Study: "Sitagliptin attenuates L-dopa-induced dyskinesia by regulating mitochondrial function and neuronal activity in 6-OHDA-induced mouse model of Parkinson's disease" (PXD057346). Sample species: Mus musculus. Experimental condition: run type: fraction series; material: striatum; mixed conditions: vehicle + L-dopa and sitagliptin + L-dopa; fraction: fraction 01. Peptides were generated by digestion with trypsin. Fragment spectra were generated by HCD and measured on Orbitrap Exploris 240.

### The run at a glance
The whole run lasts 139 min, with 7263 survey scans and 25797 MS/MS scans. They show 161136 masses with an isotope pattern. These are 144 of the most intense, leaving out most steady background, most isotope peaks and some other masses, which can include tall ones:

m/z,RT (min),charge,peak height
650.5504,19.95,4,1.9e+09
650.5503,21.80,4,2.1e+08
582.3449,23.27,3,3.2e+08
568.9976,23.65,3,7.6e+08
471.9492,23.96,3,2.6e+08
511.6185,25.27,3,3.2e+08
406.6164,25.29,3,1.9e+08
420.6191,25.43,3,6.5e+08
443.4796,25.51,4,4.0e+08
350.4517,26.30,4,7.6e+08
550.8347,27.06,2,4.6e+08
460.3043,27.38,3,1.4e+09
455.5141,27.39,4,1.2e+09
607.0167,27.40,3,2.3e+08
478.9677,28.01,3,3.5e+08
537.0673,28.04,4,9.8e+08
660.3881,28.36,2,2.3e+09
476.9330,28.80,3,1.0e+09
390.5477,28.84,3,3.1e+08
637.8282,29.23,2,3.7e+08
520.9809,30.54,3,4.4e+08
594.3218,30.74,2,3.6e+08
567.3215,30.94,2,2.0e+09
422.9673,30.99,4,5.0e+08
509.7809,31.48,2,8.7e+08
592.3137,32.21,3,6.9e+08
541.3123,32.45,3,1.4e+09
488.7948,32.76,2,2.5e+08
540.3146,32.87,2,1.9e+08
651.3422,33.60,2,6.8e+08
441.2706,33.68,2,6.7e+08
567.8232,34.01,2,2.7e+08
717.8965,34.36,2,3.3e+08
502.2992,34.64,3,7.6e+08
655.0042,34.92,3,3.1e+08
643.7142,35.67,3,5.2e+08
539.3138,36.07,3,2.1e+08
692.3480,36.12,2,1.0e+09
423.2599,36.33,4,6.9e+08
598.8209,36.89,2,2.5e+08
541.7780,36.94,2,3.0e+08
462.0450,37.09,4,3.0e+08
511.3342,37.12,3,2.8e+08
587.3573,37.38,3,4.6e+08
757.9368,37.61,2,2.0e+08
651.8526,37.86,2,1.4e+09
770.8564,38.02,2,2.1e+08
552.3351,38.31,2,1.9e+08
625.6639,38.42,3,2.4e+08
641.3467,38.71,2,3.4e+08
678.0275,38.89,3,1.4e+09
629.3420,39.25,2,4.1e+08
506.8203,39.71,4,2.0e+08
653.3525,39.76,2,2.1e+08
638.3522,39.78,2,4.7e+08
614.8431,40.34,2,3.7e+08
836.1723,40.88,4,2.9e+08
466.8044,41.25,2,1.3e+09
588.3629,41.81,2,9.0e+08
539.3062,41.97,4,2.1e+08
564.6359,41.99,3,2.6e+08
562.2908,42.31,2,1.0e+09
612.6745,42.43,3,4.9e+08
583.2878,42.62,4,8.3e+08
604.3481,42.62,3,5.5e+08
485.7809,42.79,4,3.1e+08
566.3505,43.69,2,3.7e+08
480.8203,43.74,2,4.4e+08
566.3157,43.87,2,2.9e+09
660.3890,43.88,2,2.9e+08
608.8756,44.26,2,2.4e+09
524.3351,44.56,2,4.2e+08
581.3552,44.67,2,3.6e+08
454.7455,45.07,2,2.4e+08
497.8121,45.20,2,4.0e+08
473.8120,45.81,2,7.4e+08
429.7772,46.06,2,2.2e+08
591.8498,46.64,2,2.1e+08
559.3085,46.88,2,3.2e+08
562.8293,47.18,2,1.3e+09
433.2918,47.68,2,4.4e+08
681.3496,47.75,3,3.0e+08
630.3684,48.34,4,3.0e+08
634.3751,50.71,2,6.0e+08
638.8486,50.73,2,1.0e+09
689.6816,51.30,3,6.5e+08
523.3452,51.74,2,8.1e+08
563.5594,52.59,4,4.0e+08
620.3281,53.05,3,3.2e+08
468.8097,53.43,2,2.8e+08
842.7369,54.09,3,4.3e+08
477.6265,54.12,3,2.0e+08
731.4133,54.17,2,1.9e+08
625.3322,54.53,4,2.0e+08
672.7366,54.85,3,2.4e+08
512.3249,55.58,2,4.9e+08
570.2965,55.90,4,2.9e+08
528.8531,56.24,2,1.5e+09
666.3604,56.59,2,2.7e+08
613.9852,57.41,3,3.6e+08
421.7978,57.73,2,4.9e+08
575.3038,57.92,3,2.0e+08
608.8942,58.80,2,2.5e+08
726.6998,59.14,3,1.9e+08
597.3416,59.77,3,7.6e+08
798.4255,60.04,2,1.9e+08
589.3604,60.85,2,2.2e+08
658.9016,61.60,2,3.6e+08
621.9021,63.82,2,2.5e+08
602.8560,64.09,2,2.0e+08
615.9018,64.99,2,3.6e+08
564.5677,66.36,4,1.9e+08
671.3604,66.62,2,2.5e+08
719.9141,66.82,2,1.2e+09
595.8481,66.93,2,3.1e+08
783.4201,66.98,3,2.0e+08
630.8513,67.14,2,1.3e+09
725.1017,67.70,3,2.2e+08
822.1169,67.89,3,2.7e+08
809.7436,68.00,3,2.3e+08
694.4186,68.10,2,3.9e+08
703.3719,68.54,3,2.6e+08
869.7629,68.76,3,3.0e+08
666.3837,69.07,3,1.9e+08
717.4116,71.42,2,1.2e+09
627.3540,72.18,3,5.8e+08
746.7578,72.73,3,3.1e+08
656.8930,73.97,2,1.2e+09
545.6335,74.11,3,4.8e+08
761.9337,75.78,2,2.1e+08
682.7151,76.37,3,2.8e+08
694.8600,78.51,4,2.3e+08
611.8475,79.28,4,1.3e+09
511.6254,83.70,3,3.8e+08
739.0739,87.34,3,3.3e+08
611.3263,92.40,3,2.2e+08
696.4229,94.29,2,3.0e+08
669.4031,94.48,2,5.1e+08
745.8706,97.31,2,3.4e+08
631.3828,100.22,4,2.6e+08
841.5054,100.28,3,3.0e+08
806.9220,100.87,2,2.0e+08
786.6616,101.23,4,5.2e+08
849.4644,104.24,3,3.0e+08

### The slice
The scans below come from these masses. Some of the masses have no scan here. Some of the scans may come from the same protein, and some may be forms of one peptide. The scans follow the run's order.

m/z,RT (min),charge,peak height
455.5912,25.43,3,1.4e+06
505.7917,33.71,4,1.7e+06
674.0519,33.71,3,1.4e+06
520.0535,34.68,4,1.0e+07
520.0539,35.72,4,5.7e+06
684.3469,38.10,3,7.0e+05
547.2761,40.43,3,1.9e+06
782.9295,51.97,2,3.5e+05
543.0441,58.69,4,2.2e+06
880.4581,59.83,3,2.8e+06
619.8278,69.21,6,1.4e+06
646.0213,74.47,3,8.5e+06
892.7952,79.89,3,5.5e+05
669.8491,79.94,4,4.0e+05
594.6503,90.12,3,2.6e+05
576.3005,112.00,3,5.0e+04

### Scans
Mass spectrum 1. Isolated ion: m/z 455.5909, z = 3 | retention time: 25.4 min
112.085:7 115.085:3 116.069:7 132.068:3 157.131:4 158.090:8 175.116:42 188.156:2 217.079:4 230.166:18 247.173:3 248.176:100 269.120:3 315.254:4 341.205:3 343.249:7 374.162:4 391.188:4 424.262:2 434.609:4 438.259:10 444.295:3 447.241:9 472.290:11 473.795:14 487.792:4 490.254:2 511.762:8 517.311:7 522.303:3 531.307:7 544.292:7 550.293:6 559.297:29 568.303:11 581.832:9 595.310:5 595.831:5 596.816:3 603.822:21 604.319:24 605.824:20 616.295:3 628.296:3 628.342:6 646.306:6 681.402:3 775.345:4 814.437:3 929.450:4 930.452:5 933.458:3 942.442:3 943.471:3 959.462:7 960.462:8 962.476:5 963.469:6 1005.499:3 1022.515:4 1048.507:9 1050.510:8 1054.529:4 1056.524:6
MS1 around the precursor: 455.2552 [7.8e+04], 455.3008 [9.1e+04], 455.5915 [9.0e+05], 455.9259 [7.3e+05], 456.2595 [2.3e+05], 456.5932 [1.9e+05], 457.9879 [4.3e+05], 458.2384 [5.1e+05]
Top hit: (+229.16)-LESC(+57.02)NK(+229.16)R
Match confidence: 80%
Explained peaks:
m/z 112.085: Imm-R-NH3
m/z 158.090: y1-NH3
m/z 175.116: y1
m/z 230.166: tag ion
m/z 315.254: a1
m/z 343.249: b1
m/z 444.295: a2
m/z 447.241: y5++
m/z 472.290: b2
m/z 511.762: y6++
m/z 595.831: b6++
m/z 1005.499: y6-NH3
m/z 1022.515: y6

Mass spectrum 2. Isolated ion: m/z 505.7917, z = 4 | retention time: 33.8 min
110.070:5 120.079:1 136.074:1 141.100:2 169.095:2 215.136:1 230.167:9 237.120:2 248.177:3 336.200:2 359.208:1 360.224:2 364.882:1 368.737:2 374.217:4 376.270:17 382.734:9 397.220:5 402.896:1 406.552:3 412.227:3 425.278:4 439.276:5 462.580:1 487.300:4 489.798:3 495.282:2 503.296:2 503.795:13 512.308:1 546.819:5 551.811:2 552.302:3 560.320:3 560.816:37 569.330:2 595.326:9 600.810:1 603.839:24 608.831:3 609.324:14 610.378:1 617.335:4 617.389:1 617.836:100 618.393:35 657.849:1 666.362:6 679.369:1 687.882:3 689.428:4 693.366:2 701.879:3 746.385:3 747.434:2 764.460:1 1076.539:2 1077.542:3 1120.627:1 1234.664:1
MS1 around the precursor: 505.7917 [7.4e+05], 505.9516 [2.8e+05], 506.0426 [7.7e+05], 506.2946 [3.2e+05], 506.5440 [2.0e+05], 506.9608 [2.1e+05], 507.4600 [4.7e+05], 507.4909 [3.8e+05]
Top hit: (+229.16)-AIRGHLENNPALEK(+229.16)
Match confidence: 99%
Explained peaks:
m/z 110.070: Imm-H
m/z 141.100: internal-PA-CO
m/z 169.095: internal-PA
m/z 230.167: tag ion
m/z 336.200: b7+++
m/z 374.217: b8+++
m/z 376.270: y1
m/z 382.734: b5++
m/z 412.227: b9+++
m/z 439.276: b6++
m/z 487.300: y2-H2O
m/z 495.282: b7-NH3++
m/z 503.795: b7++
m/z 551.811: b8-H2O++
m/z 552.302: b8-NH3++
m/z 560.816: b8++
m/z 608.831: b9-H2O++
m/z 609.324: b9-NH3++
m/z 610.378: b4-NH3
m/z 617.836: b9++
m/z 618.393: y3
m/z 657.849: b10-NH3++
m/z 666.362: b10++
m/z 689.428: y4
m/z 693.366: b11-NH3++
m/z 701.879: b11++
m/z 747.434: b5-NH3
m/z 764.460: b5
m/z 1120.627: b8
m/z 1234.664: b9

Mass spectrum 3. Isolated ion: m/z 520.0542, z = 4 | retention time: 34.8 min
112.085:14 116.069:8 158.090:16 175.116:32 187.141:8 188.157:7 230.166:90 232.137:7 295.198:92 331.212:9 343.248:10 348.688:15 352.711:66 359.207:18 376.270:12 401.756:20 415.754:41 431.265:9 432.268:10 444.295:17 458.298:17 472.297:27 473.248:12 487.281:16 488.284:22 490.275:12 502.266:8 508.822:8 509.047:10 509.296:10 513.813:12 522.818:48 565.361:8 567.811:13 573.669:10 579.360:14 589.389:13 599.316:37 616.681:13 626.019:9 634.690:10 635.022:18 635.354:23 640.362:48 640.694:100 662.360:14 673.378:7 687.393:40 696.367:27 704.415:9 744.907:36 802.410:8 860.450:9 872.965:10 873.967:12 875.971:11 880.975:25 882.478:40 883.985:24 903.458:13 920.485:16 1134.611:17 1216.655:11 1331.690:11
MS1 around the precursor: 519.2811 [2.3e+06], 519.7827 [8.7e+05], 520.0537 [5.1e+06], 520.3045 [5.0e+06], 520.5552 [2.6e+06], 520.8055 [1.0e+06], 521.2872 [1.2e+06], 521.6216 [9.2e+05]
Top hit: (+229.16)-ENK(+229.16)ITITN(+0.98)DK(+229.16)GR
Match confidence: 98%
Explained peaks:
m/z 112.085: Imm-R-NH3
m/z 158.090: y1-NH3
m/z 175.116: y1
m/z 230.166: tag ion
m/z 232.137: y2
m/z 295.198: y3++
m/z 331.212: a1
m/z 352.711: y4++
m/z 359.207: b1
m/z 415.754: b3++
m/z 472.297: b4++
m/z 473.248: b2
m/z 513.813: b5-H2O++
m/z 522.818: b5++
m/z 567.811: y8++
m/z 573.669: y11+++
m/z 579.360: b6++
m/z 589.389: y3
m/z 687.393: b8++
m/z 704.415: y4
m/z 744.907: b9++
m/z 802.410: y5-NH3
m/z 903.458: y6-NH3
m/z 920.485: y6
m/z 1134.611: y8

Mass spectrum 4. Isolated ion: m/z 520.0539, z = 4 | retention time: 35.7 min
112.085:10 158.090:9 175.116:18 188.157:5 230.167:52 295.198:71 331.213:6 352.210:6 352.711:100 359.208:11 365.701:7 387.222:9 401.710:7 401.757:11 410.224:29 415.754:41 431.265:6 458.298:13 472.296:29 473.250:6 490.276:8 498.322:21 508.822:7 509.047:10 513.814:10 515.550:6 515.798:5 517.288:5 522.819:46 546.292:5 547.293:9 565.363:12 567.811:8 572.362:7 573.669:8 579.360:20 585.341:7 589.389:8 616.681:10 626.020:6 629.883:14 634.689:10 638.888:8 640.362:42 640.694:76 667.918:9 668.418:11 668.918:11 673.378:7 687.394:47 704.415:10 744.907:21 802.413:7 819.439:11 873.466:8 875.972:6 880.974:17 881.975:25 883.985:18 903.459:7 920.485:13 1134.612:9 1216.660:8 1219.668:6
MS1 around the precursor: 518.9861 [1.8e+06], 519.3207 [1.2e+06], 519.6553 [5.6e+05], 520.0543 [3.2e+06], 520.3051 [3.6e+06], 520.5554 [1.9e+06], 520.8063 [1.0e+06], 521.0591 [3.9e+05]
Same precursor as scan 3. Recurring here: scan 3's y3, y3++, y4, y4++, y6, y8, y8++ and y11+++.
Top hit: (+229.16)-ENK(+229.16)ITITN(+0.98)DK(+229.16)GR
Match confidence: 99%
Explained peaks:
m/z 112.085: Imm-R-NH3
m/z 158.090: y1-NH3
m/z 175.116: y1
m/z 230.167: tag ion
m/z 295.198: y3++
m/z 331.213: a1
m/z 352.711: y4++
m/z 359.208: b1
m/z 401.710: y5-NH3++
m/z 410.224: y5++
m/z 415.754: b3++
m/z 472.296: b4++
m/z 473.250: b2
m/z 513.814: b5-H2O++
m/z 515.550: precursor-H2O++++
m/z 515.798: precursor-NH3++++
m/z 517.288: y7++
m/z 522.819: b5++
m/z 567.811: y8++
m/z 572.362: y3-NH3
m/z 573.669: y11+++
m/z 579.360: b6++
m/z 589.389: y3
m/z 629.883: b7++
m/z 687.394: b8++
m/z 704.415: y4
m/z 744.907: b9++
m/z 802.413: y5-NH3
m/z 819.439: y5
m/z 903.459: y6-NH3
m/z 920.485: y6
m/z 1134.612: y8

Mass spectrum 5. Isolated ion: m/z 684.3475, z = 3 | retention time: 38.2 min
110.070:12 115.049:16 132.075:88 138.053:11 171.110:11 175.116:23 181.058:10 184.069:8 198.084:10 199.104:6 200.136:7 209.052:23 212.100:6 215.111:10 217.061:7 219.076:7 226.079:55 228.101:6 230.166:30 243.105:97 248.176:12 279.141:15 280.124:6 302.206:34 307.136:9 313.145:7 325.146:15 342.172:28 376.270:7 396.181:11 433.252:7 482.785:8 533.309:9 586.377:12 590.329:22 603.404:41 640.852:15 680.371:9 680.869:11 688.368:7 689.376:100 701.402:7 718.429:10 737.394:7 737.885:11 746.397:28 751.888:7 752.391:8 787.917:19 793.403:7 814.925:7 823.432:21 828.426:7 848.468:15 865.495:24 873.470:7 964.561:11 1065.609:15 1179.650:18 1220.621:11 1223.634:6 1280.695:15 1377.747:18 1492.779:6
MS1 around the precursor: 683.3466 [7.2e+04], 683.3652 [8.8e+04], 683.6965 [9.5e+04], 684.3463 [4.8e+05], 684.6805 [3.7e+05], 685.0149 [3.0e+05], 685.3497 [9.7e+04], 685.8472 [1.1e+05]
Top hit: NQVAM(+15.99)NPTNTVFDAK(+229.16)R
Match confidence: 99%
Explained peaks:
m/z 171.110: internal-VA
m/z 175.116: y1
m/z 199.104: internal-PT
m/z 212.100: internal-NP
m/z 215.111: a2
m/z 219.076: internal-AM(+15.99)
m/z 226.079: b2-NH3
m/z 230.166: tag ion
m/z 243.105: b2
m/z 302.206: y3++
m/z 313.145: internal-NPT
m/z 325.146: b3-NH3
m/z 342.172: b3
m/z 396.181: b4-NH3
m/z 433.252: y5++
m/z 482.785: y6++
m/z 533.309: y7++
m/z 586.377: y3-NH3
m/z 590.329: y8++
m/z 603.404: y3
m/z 640.852: y9++
m/z 680.371: y10-H2O++
m/z 680.869: y10-NH3++
m/z 689.376: y10++
m/z 701.402: y4-NH3
m/z 718.429: y4
m/z 737.394: y11-H2O++
m/z 737.885: y11-NH3++
m/z 746.397: y11++
m/z 848.468: y5-NH3
m/z 865.495: y5
m/z 964.561: y6
m/z 1065.609: y7
m/z 1179.650: y8
m/z 1280.695: y9
m/z 1377.747: y10

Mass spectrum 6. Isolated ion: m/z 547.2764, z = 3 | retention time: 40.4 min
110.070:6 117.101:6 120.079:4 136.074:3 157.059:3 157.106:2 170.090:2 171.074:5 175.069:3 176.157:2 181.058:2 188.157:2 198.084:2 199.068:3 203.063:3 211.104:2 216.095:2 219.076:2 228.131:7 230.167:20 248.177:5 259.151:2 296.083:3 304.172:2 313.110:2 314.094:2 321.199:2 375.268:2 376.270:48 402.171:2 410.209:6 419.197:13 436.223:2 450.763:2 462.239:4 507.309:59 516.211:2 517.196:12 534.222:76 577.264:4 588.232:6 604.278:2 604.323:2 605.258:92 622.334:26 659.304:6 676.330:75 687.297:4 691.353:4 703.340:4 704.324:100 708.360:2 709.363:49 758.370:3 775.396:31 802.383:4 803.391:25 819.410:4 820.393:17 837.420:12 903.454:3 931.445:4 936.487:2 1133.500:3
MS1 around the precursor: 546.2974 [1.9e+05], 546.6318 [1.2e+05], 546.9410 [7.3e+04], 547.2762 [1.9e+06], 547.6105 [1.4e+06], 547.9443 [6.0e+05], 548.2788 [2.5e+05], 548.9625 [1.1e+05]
Top hit: RFDDAVVQSDMK(+229.16)
Match confidence: 99%
Explained peaks:
m/z 120.079: Imm-F
m/z 175.069: internal-SD-CO
m/z 198.084: internal-QS-H2O
m/z 203.063: internal-SD
m/z 216.095: internal-QS
m/z 228.131: internal-VQ
m/z 230.167: tag ion
m/z 304.172: b2
m/z 376.270: y1
m/z 402.171: b3-NH3
m/z 410.209: y5-H2O++
m/z 419.197: b3
m/z 507.309: y2
m/z 516.211: b4-H2O
m/z 517.196: b4-NH3
m/z 534.222: b4
m/z 577.264: a5
m/z 588.232: b5-NH3
m/z 604.323: y3-H2O
m/z 605.258: b5
m/z 622.334: y3
m/z 676.330: a6
m/z 687.297: b6-NH3
m/z 691.353: y4-H2O
m/z 704.324: b6
m/z 709.363: y4
m/z 775.396: a7
m/z 803.391: b7
m/z 819.410: y5-H2O
m/z 820.393: y5-NH3
m/z 837.420: y5
m/z 903.454: a8
m/z 931.445: b8
m/z 936.487: y6
m/z 1133.500: b10

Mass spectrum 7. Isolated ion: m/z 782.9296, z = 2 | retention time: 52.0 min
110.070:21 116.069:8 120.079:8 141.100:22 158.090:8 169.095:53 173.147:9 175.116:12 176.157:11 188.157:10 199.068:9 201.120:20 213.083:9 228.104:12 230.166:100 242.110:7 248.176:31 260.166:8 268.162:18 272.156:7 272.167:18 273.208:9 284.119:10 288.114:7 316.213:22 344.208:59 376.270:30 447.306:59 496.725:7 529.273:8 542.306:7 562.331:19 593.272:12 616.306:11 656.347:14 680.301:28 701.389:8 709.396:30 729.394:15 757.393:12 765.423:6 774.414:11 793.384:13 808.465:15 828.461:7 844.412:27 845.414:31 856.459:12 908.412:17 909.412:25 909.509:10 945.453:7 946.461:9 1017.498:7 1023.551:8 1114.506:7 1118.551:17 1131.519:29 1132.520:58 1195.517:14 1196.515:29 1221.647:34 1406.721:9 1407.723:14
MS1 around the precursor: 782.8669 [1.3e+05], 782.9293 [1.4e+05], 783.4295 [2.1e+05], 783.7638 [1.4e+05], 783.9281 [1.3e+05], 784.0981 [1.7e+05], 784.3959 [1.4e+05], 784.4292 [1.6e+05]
Top hit: (+229.16)-NPTNTVFDAK(+229.16)
Match confidence: 99%
Explained peaks:
m/z 120.079: Imm-F
m/z 230.166: tag ion
m/z 316.213: a1
m/z 344.208: b1
m/z 376.270: y1
m/z 447.306: y2
m/z 542.306: b3
m/z 562.331: y3
m/z 656.347: b4
m/z 709.396: y4
m/z 729.394: a5
m/z 757.393: b5
m/z 774.414: precursor-NH3++
m/z 808.465: y5
m/z 828.461: a6
m/z 856.459: b6
m/z 909.509: y6
m/z 1023.551: y7
m/z 1118.551: b8
m/z 1221.647: y9

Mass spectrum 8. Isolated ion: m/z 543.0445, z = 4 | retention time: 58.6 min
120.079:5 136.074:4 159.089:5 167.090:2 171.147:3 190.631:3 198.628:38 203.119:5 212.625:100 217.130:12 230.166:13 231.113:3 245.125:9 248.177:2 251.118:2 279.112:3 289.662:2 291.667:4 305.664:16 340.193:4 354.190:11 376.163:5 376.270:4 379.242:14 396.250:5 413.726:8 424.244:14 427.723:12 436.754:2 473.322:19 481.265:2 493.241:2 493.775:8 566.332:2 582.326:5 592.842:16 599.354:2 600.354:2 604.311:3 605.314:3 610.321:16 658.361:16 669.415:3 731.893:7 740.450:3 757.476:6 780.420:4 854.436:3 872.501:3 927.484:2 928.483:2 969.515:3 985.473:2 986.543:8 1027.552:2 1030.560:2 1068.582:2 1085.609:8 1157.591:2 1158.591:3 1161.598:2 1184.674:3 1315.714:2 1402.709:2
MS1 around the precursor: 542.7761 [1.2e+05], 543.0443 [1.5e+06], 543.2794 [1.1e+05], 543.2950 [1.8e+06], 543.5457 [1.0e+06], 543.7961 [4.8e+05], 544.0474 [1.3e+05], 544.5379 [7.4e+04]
Top hit: (+229.16)-H(+57.02)WPFMVVNDAGRPK(+229.16)
Match confidence: 90%
Explained peaks:
m/z 120.079: Imm-F
m/z 159.089: Imm-W
m/z 203.119: internal-MV-CO
m/z 212.625: b1++
m/z 217.130: internal-PF-CO
m/z 230.166: tag ion
m/z 231.113: internal-MV
m/z 245.125: internal-PF
m/z 251.118: internal-FM-CO
m/z 279.112: internal-FM
m/z 305.664: b2++
m/z 354.190: b3++
m/z 376.163: internal-PFM
m/z 376.270: y1
m/z 379.242: y5++
m/z 396.250: a1
m/z 424.244: b1
m/z 427.723: b4++
m/z 436.754: y6++
m/z 473.322: y2
m/z 493.241: b5++
m/z 493.775: y7++
m/z 582.326: a2
m/z 592.842: y9++
m/z 610.321: b2
m/z 658.361: y10++
m/z 669.415: y4-NH3
m/z 731.893: y11++
m/z 740.450: y5-NH3
m/z 757.476: y5
m/z 780.420: y12++
m/z 854.436: b4
m/z 872.501: y6
m/z 969.515: y7-NH3
m/z 985.473: b5
m/z 986.543: y7
m/z 1068.582: y8-NH3
m/z 1085.609: y8
m/z 1184.674: y9
m/z 1315.714: y10

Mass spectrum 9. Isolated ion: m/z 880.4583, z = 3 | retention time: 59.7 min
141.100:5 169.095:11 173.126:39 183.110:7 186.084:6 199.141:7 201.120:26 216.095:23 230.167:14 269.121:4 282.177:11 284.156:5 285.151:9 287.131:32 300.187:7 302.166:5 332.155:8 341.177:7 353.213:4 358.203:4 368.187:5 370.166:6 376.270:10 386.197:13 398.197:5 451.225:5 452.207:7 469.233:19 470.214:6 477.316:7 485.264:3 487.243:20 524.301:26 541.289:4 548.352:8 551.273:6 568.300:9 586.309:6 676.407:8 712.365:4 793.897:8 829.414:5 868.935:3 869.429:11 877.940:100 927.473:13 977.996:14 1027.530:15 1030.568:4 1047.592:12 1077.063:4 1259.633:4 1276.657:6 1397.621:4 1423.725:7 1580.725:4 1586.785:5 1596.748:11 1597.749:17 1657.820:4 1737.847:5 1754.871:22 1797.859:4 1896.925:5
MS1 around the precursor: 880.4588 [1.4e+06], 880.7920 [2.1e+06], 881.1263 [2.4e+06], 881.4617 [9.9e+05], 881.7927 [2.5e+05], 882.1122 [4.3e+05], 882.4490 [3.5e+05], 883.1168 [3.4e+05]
Top hit: TVTNAVVTVPAYFNDSQRQATK(+229.16)
Match confidence: 99%
Explained peaks:
m/z 141.100: internal-PA-CO
m/z 169.095: internal-PA
m/z 173.126: a2
m/z 183.110: b2-H2O
m/z 186.084: internal-NA
m/z 199.141: internal-VV
m/z 201.120: b2
m/z 216.095: internal-TN
m/z 230.167: tag ion
m/z 269.121: internal-TNA-H2O
m/z 282.177: internal-VVT-H2O
m/z 284.156: b3-H2O
m/z 285.151: internal-NAV
m/z 287.131: internal-TNA
m/z 300.187: internal-VVT
m/z 302.166: b3
m/z 332.155: internal-PAY
m/z 376.270: y1
m/z 386.197: internal-VTNA
m/z 398.197: b4-H2O
m/z 469.233: b5-H2O
m/z 470.214: b5-NH3
m/z 477.316: y2
m/z 487.243: b5
m/z 524.301: y7++
m/z 548.352: y3
m/z 568.300: b6-H2O
m/z 586.309: b6
m/z 676.407: y4
m/z 712.365: y10++
m/z 793.897: y11++
m/z 829.414: y12++
m/z 868.935: y13-H2O++
m/z 869.429: y13-NH3++
m/z 877.940: y13++
m/z 927.473: y14++
m/z 977.996: y15++
m/z 1027.530: y16++
m/z 1030.568: y7-NH3
m/z 1047.592: y7
m/z 1077.063: y17++
m/z 1259.633: y9-NH3
m/z 1276.657: y9
m/z 1423.725: y10
m/z 1586.785: y11
m/z 1657.820: y12
m/z 1737.847: y13-NH3
m/z 1754.871: y13

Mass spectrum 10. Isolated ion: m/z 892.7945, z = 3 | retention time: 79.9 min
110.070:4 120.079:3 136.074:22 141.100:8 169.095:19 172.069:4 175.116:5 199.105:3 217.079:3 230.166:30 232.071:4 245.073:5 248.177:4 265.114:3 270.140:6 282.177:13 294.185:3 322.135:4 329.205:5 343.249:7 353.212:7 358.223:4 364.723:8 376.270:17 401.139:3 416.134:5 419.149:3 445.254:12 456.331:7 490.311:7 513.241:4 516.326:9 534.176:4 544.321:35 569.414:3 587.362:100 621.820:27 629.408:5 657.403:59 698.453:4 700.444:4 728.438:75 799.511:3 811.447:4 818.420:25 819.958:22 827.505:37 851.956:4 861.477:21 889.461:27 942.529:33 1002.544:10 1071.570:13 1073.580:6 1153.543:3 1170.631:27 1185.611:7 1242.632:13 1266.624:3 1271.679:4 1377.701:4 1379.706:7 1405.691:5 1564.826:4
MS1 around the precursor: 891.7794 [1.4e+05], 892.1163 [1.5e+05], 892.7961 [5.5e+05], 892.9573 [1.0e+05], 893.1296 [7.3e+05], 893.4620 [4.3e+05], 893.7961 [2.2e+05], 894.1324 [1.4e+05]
Top hit: (+229.16)-GASVLAVDENGYTPALAC(+57.02)APNK(+229.16)
Match confidence: 99%
Explained peaks:
m/z 136.074: Imm-Y
m/z 141.100: internal-PA-CO
m/z 169.095: internal-PA
m/z 172.069: internal-NG
m/z 199.105: internal-TP
m/z 217.079: internal-DE-CO
m/z 230.166: tag ion
m/z 232.071: internal-AC(+57.02)
m/z 245.073: internal-DE
m/z 265.114: internal-YT
m/z 270.140: internal-TPA
m/z 282.177: internal-PAL
m/z 294.185: y3++
m/z 322.135: internal-GYT
m/z 353.212: internal-PALA
m/z 358.223: b2
m/z 376.270: y1
m/z 416.134: internal-DENG
m/z 445.254: b3
m/z 490.311: y2
m/z 513.241: internal-PALAC(+57.02)
m/z 516.326: a4
m/z 544.321: b4
m/z 587.362: y3
m/z 629.408: a5
m/z 657.403: b5
m/z 700.444: a6
m/z 728.438: b6
m/z 799.511: a7
m/z 818.420: y5
m/z 827.505: b7
m/z 889.461: y6
m/z 942.529: b8
m/z 1002.544: y7
m/z 1071.570: b9
m/z 1073.580: y8
m/z 1170.631: y9
m/z 1185.611: b10
m/z 1242.632: b11
m/z 1271.679: y10
m/z 1377.701: a12
m/z 1405.691: b12

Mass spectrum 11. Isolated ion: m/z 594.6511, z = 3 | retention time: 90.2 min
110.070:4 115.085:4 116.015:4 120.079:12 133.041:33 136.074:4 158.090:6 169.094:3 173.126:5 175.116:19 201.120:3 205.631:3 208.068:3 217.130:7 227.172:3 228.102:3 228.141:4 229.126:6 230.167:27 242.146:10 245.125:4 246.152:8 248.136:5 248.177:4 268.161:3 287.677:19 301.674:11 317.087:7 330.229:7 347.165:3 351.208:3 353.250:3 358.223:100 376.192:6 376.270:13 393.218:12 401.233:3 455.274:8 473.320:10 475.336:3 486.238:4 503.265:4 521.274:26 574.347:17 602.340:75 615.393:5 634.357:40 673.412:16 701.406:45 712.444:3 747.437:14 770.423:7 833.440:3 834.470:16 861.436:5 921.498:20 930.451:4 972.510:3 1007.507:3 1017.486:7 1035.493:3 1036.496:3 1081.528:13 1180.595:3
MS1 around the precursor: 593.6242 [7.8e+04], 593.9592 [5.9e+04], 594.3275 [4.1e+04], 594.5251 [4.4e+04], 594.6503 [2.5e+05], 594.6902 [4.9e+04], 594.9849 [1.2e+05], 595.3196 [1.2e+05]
Top hit: (+229.16)-QPFVC(+57.02)SSLLQFAR
Match confidence: 99%
Explained peaks:
m/z 120.079: Imm-F
m/z 133.041: Imm-C(cam)
m/z 158.090: y1-NH3
m/z 173.126: internal-SL-CO
m/z 175.116: y1
m/z 201.120: internal-SL
m/z 217.130: internal-PF-CO
m/z 227.172: internal-LL
m/z 228.141: y2-H2O
m/z 229.126: y2-NH3
m/z 230.167: tag ion
m/z 242.146: internal-LQ
m/z 245.125: internal-PF
m/z 246.152: y2
m/z 330.229: a1
m/z 347.165: internal-QFA
m/z 358.223: b1
m/z 376.192: y3-NH3
m/z 393.218: y3
m/z 401.233: internal-SSLL
m/z 455.274: b2
m/z 503.265: y4-H2O
m/z 521.274: y4
m/z 574.347: a3
m/z 602.340: b3
m/z 634.357: y5
m/z 673.412: a4
m/z 701.406: b4
m/z 747.437: y6
m/z 833.440: a5
m/z 834.470: y7
m/z 861.436: b5
m/z 921.498: y8
m/z 930.451: b6-H2O
m/z 1007.507: a7
m/z 1017.486: b7-H2O
m/z 1035.493: b7
m/z 1036.496: b7 M+1
m/z 1081.528: y9
m/z 1180.595: y10

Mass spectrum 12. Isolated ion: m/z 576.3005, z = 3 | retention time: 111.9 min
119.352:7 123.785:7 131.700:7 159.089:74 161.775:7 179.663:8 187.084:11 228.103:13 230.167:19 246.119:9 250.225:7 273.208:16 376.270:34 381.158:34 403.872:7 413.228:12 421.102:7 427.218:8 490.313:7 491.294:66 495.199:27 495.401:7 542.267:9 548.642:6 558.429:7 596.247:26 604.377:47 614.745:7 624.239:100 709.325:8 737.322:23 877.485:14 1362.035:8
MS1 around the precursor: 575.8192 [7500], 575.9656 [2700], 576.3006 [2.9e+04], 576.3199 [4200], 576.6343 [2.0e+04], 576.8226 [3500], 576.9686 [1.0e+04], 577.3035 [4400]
Top hit: (+229.16)-C(+47.98)NEIISWLDK(+229.16)
Match confidence: 90%
Explained peaks:
m/z 159.089: Imm-W
m/z 230.167: tag ion
m/z 376.270: y1
m/z 381.158: b1
m/z 491.294: y2
m/z 495.199: b2
m/z 596.247: a3
m/z 604.377: y3
m/z 624.239: b3
m/z 709.325: a4
m/z 737.322: b4
m/z 877.485: y5

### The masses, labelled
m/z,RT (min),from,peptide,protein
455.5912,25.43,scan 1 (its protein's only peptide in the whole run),(+229.16)-LESC(+57.02)NK(+229.16)R (uncertain),"Skint6, if the peptide is right (rests on one peptide)"
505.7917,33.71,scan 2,(+229.16)-AIRGHLENNPALEK(+229.16),Rplp0
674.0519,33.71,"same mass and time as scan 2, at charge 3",(+229.16)-AIRGHLENNPALEK(+229.16),Rplp0
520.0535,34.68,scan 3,(+229.16)-ENK(+229.16)ITITN(+0.98)DK(+229.16)GR,Hspa8 (or a close relative)
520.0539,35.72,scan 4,(+229.16)-ENK(+229.16)ITITN(+0.98)DK(+229.16)GR,Hspa8 (or a close relative)
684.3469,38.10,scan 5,NQVAM(+15.99)NPTNTVFDAK(+229.16)R,Hspa8
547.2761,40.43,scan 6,RFDDAVVQSDMK(+229.16),Hspa8
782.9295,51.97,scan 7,(+229.16)-NPTNTVFDAK(+229.16),Hspa8
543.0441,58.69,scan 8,(+229.16)-H(+57.02)WPFMVVNDAGRPK(+229.16),Hspa8
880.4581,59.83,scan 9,TVTNAVVTVPAYFNDSQRQATK(+229.16),Hspa8
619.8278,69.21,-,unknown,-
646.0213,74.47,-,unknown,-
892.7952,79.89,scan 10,(+229.16)-GASVLAVDENGYTPALAC(+57.02)APNK(+229.16),Ankrd28
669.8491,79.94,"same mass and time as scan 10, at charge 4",(+229.16)-GASVLAVDENGYTPALAC(+57.02)APNK(+229.16),Ankrd28
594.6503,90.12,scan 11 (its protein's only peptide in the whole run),(+229.16)-QPFVC(+57.02)SSLLQFAR,Supv3l1 (rests on one peptide)
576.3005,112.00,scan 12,(+229.16)-C(+47.98)NEIISWLDK(+229.16),Hspa8

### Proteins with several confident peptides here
- Scans 3, 4, 5, 6, 7, 8, 9 and 12: 7 peptides of Heat shock cognate 71 kDa protein (Hspa8, P63017). These scans cover residues 57-72, 77-102, 138-159, 498-509 and 574-583 of its 646 residues. 1 of the peptides could also come from a close relative.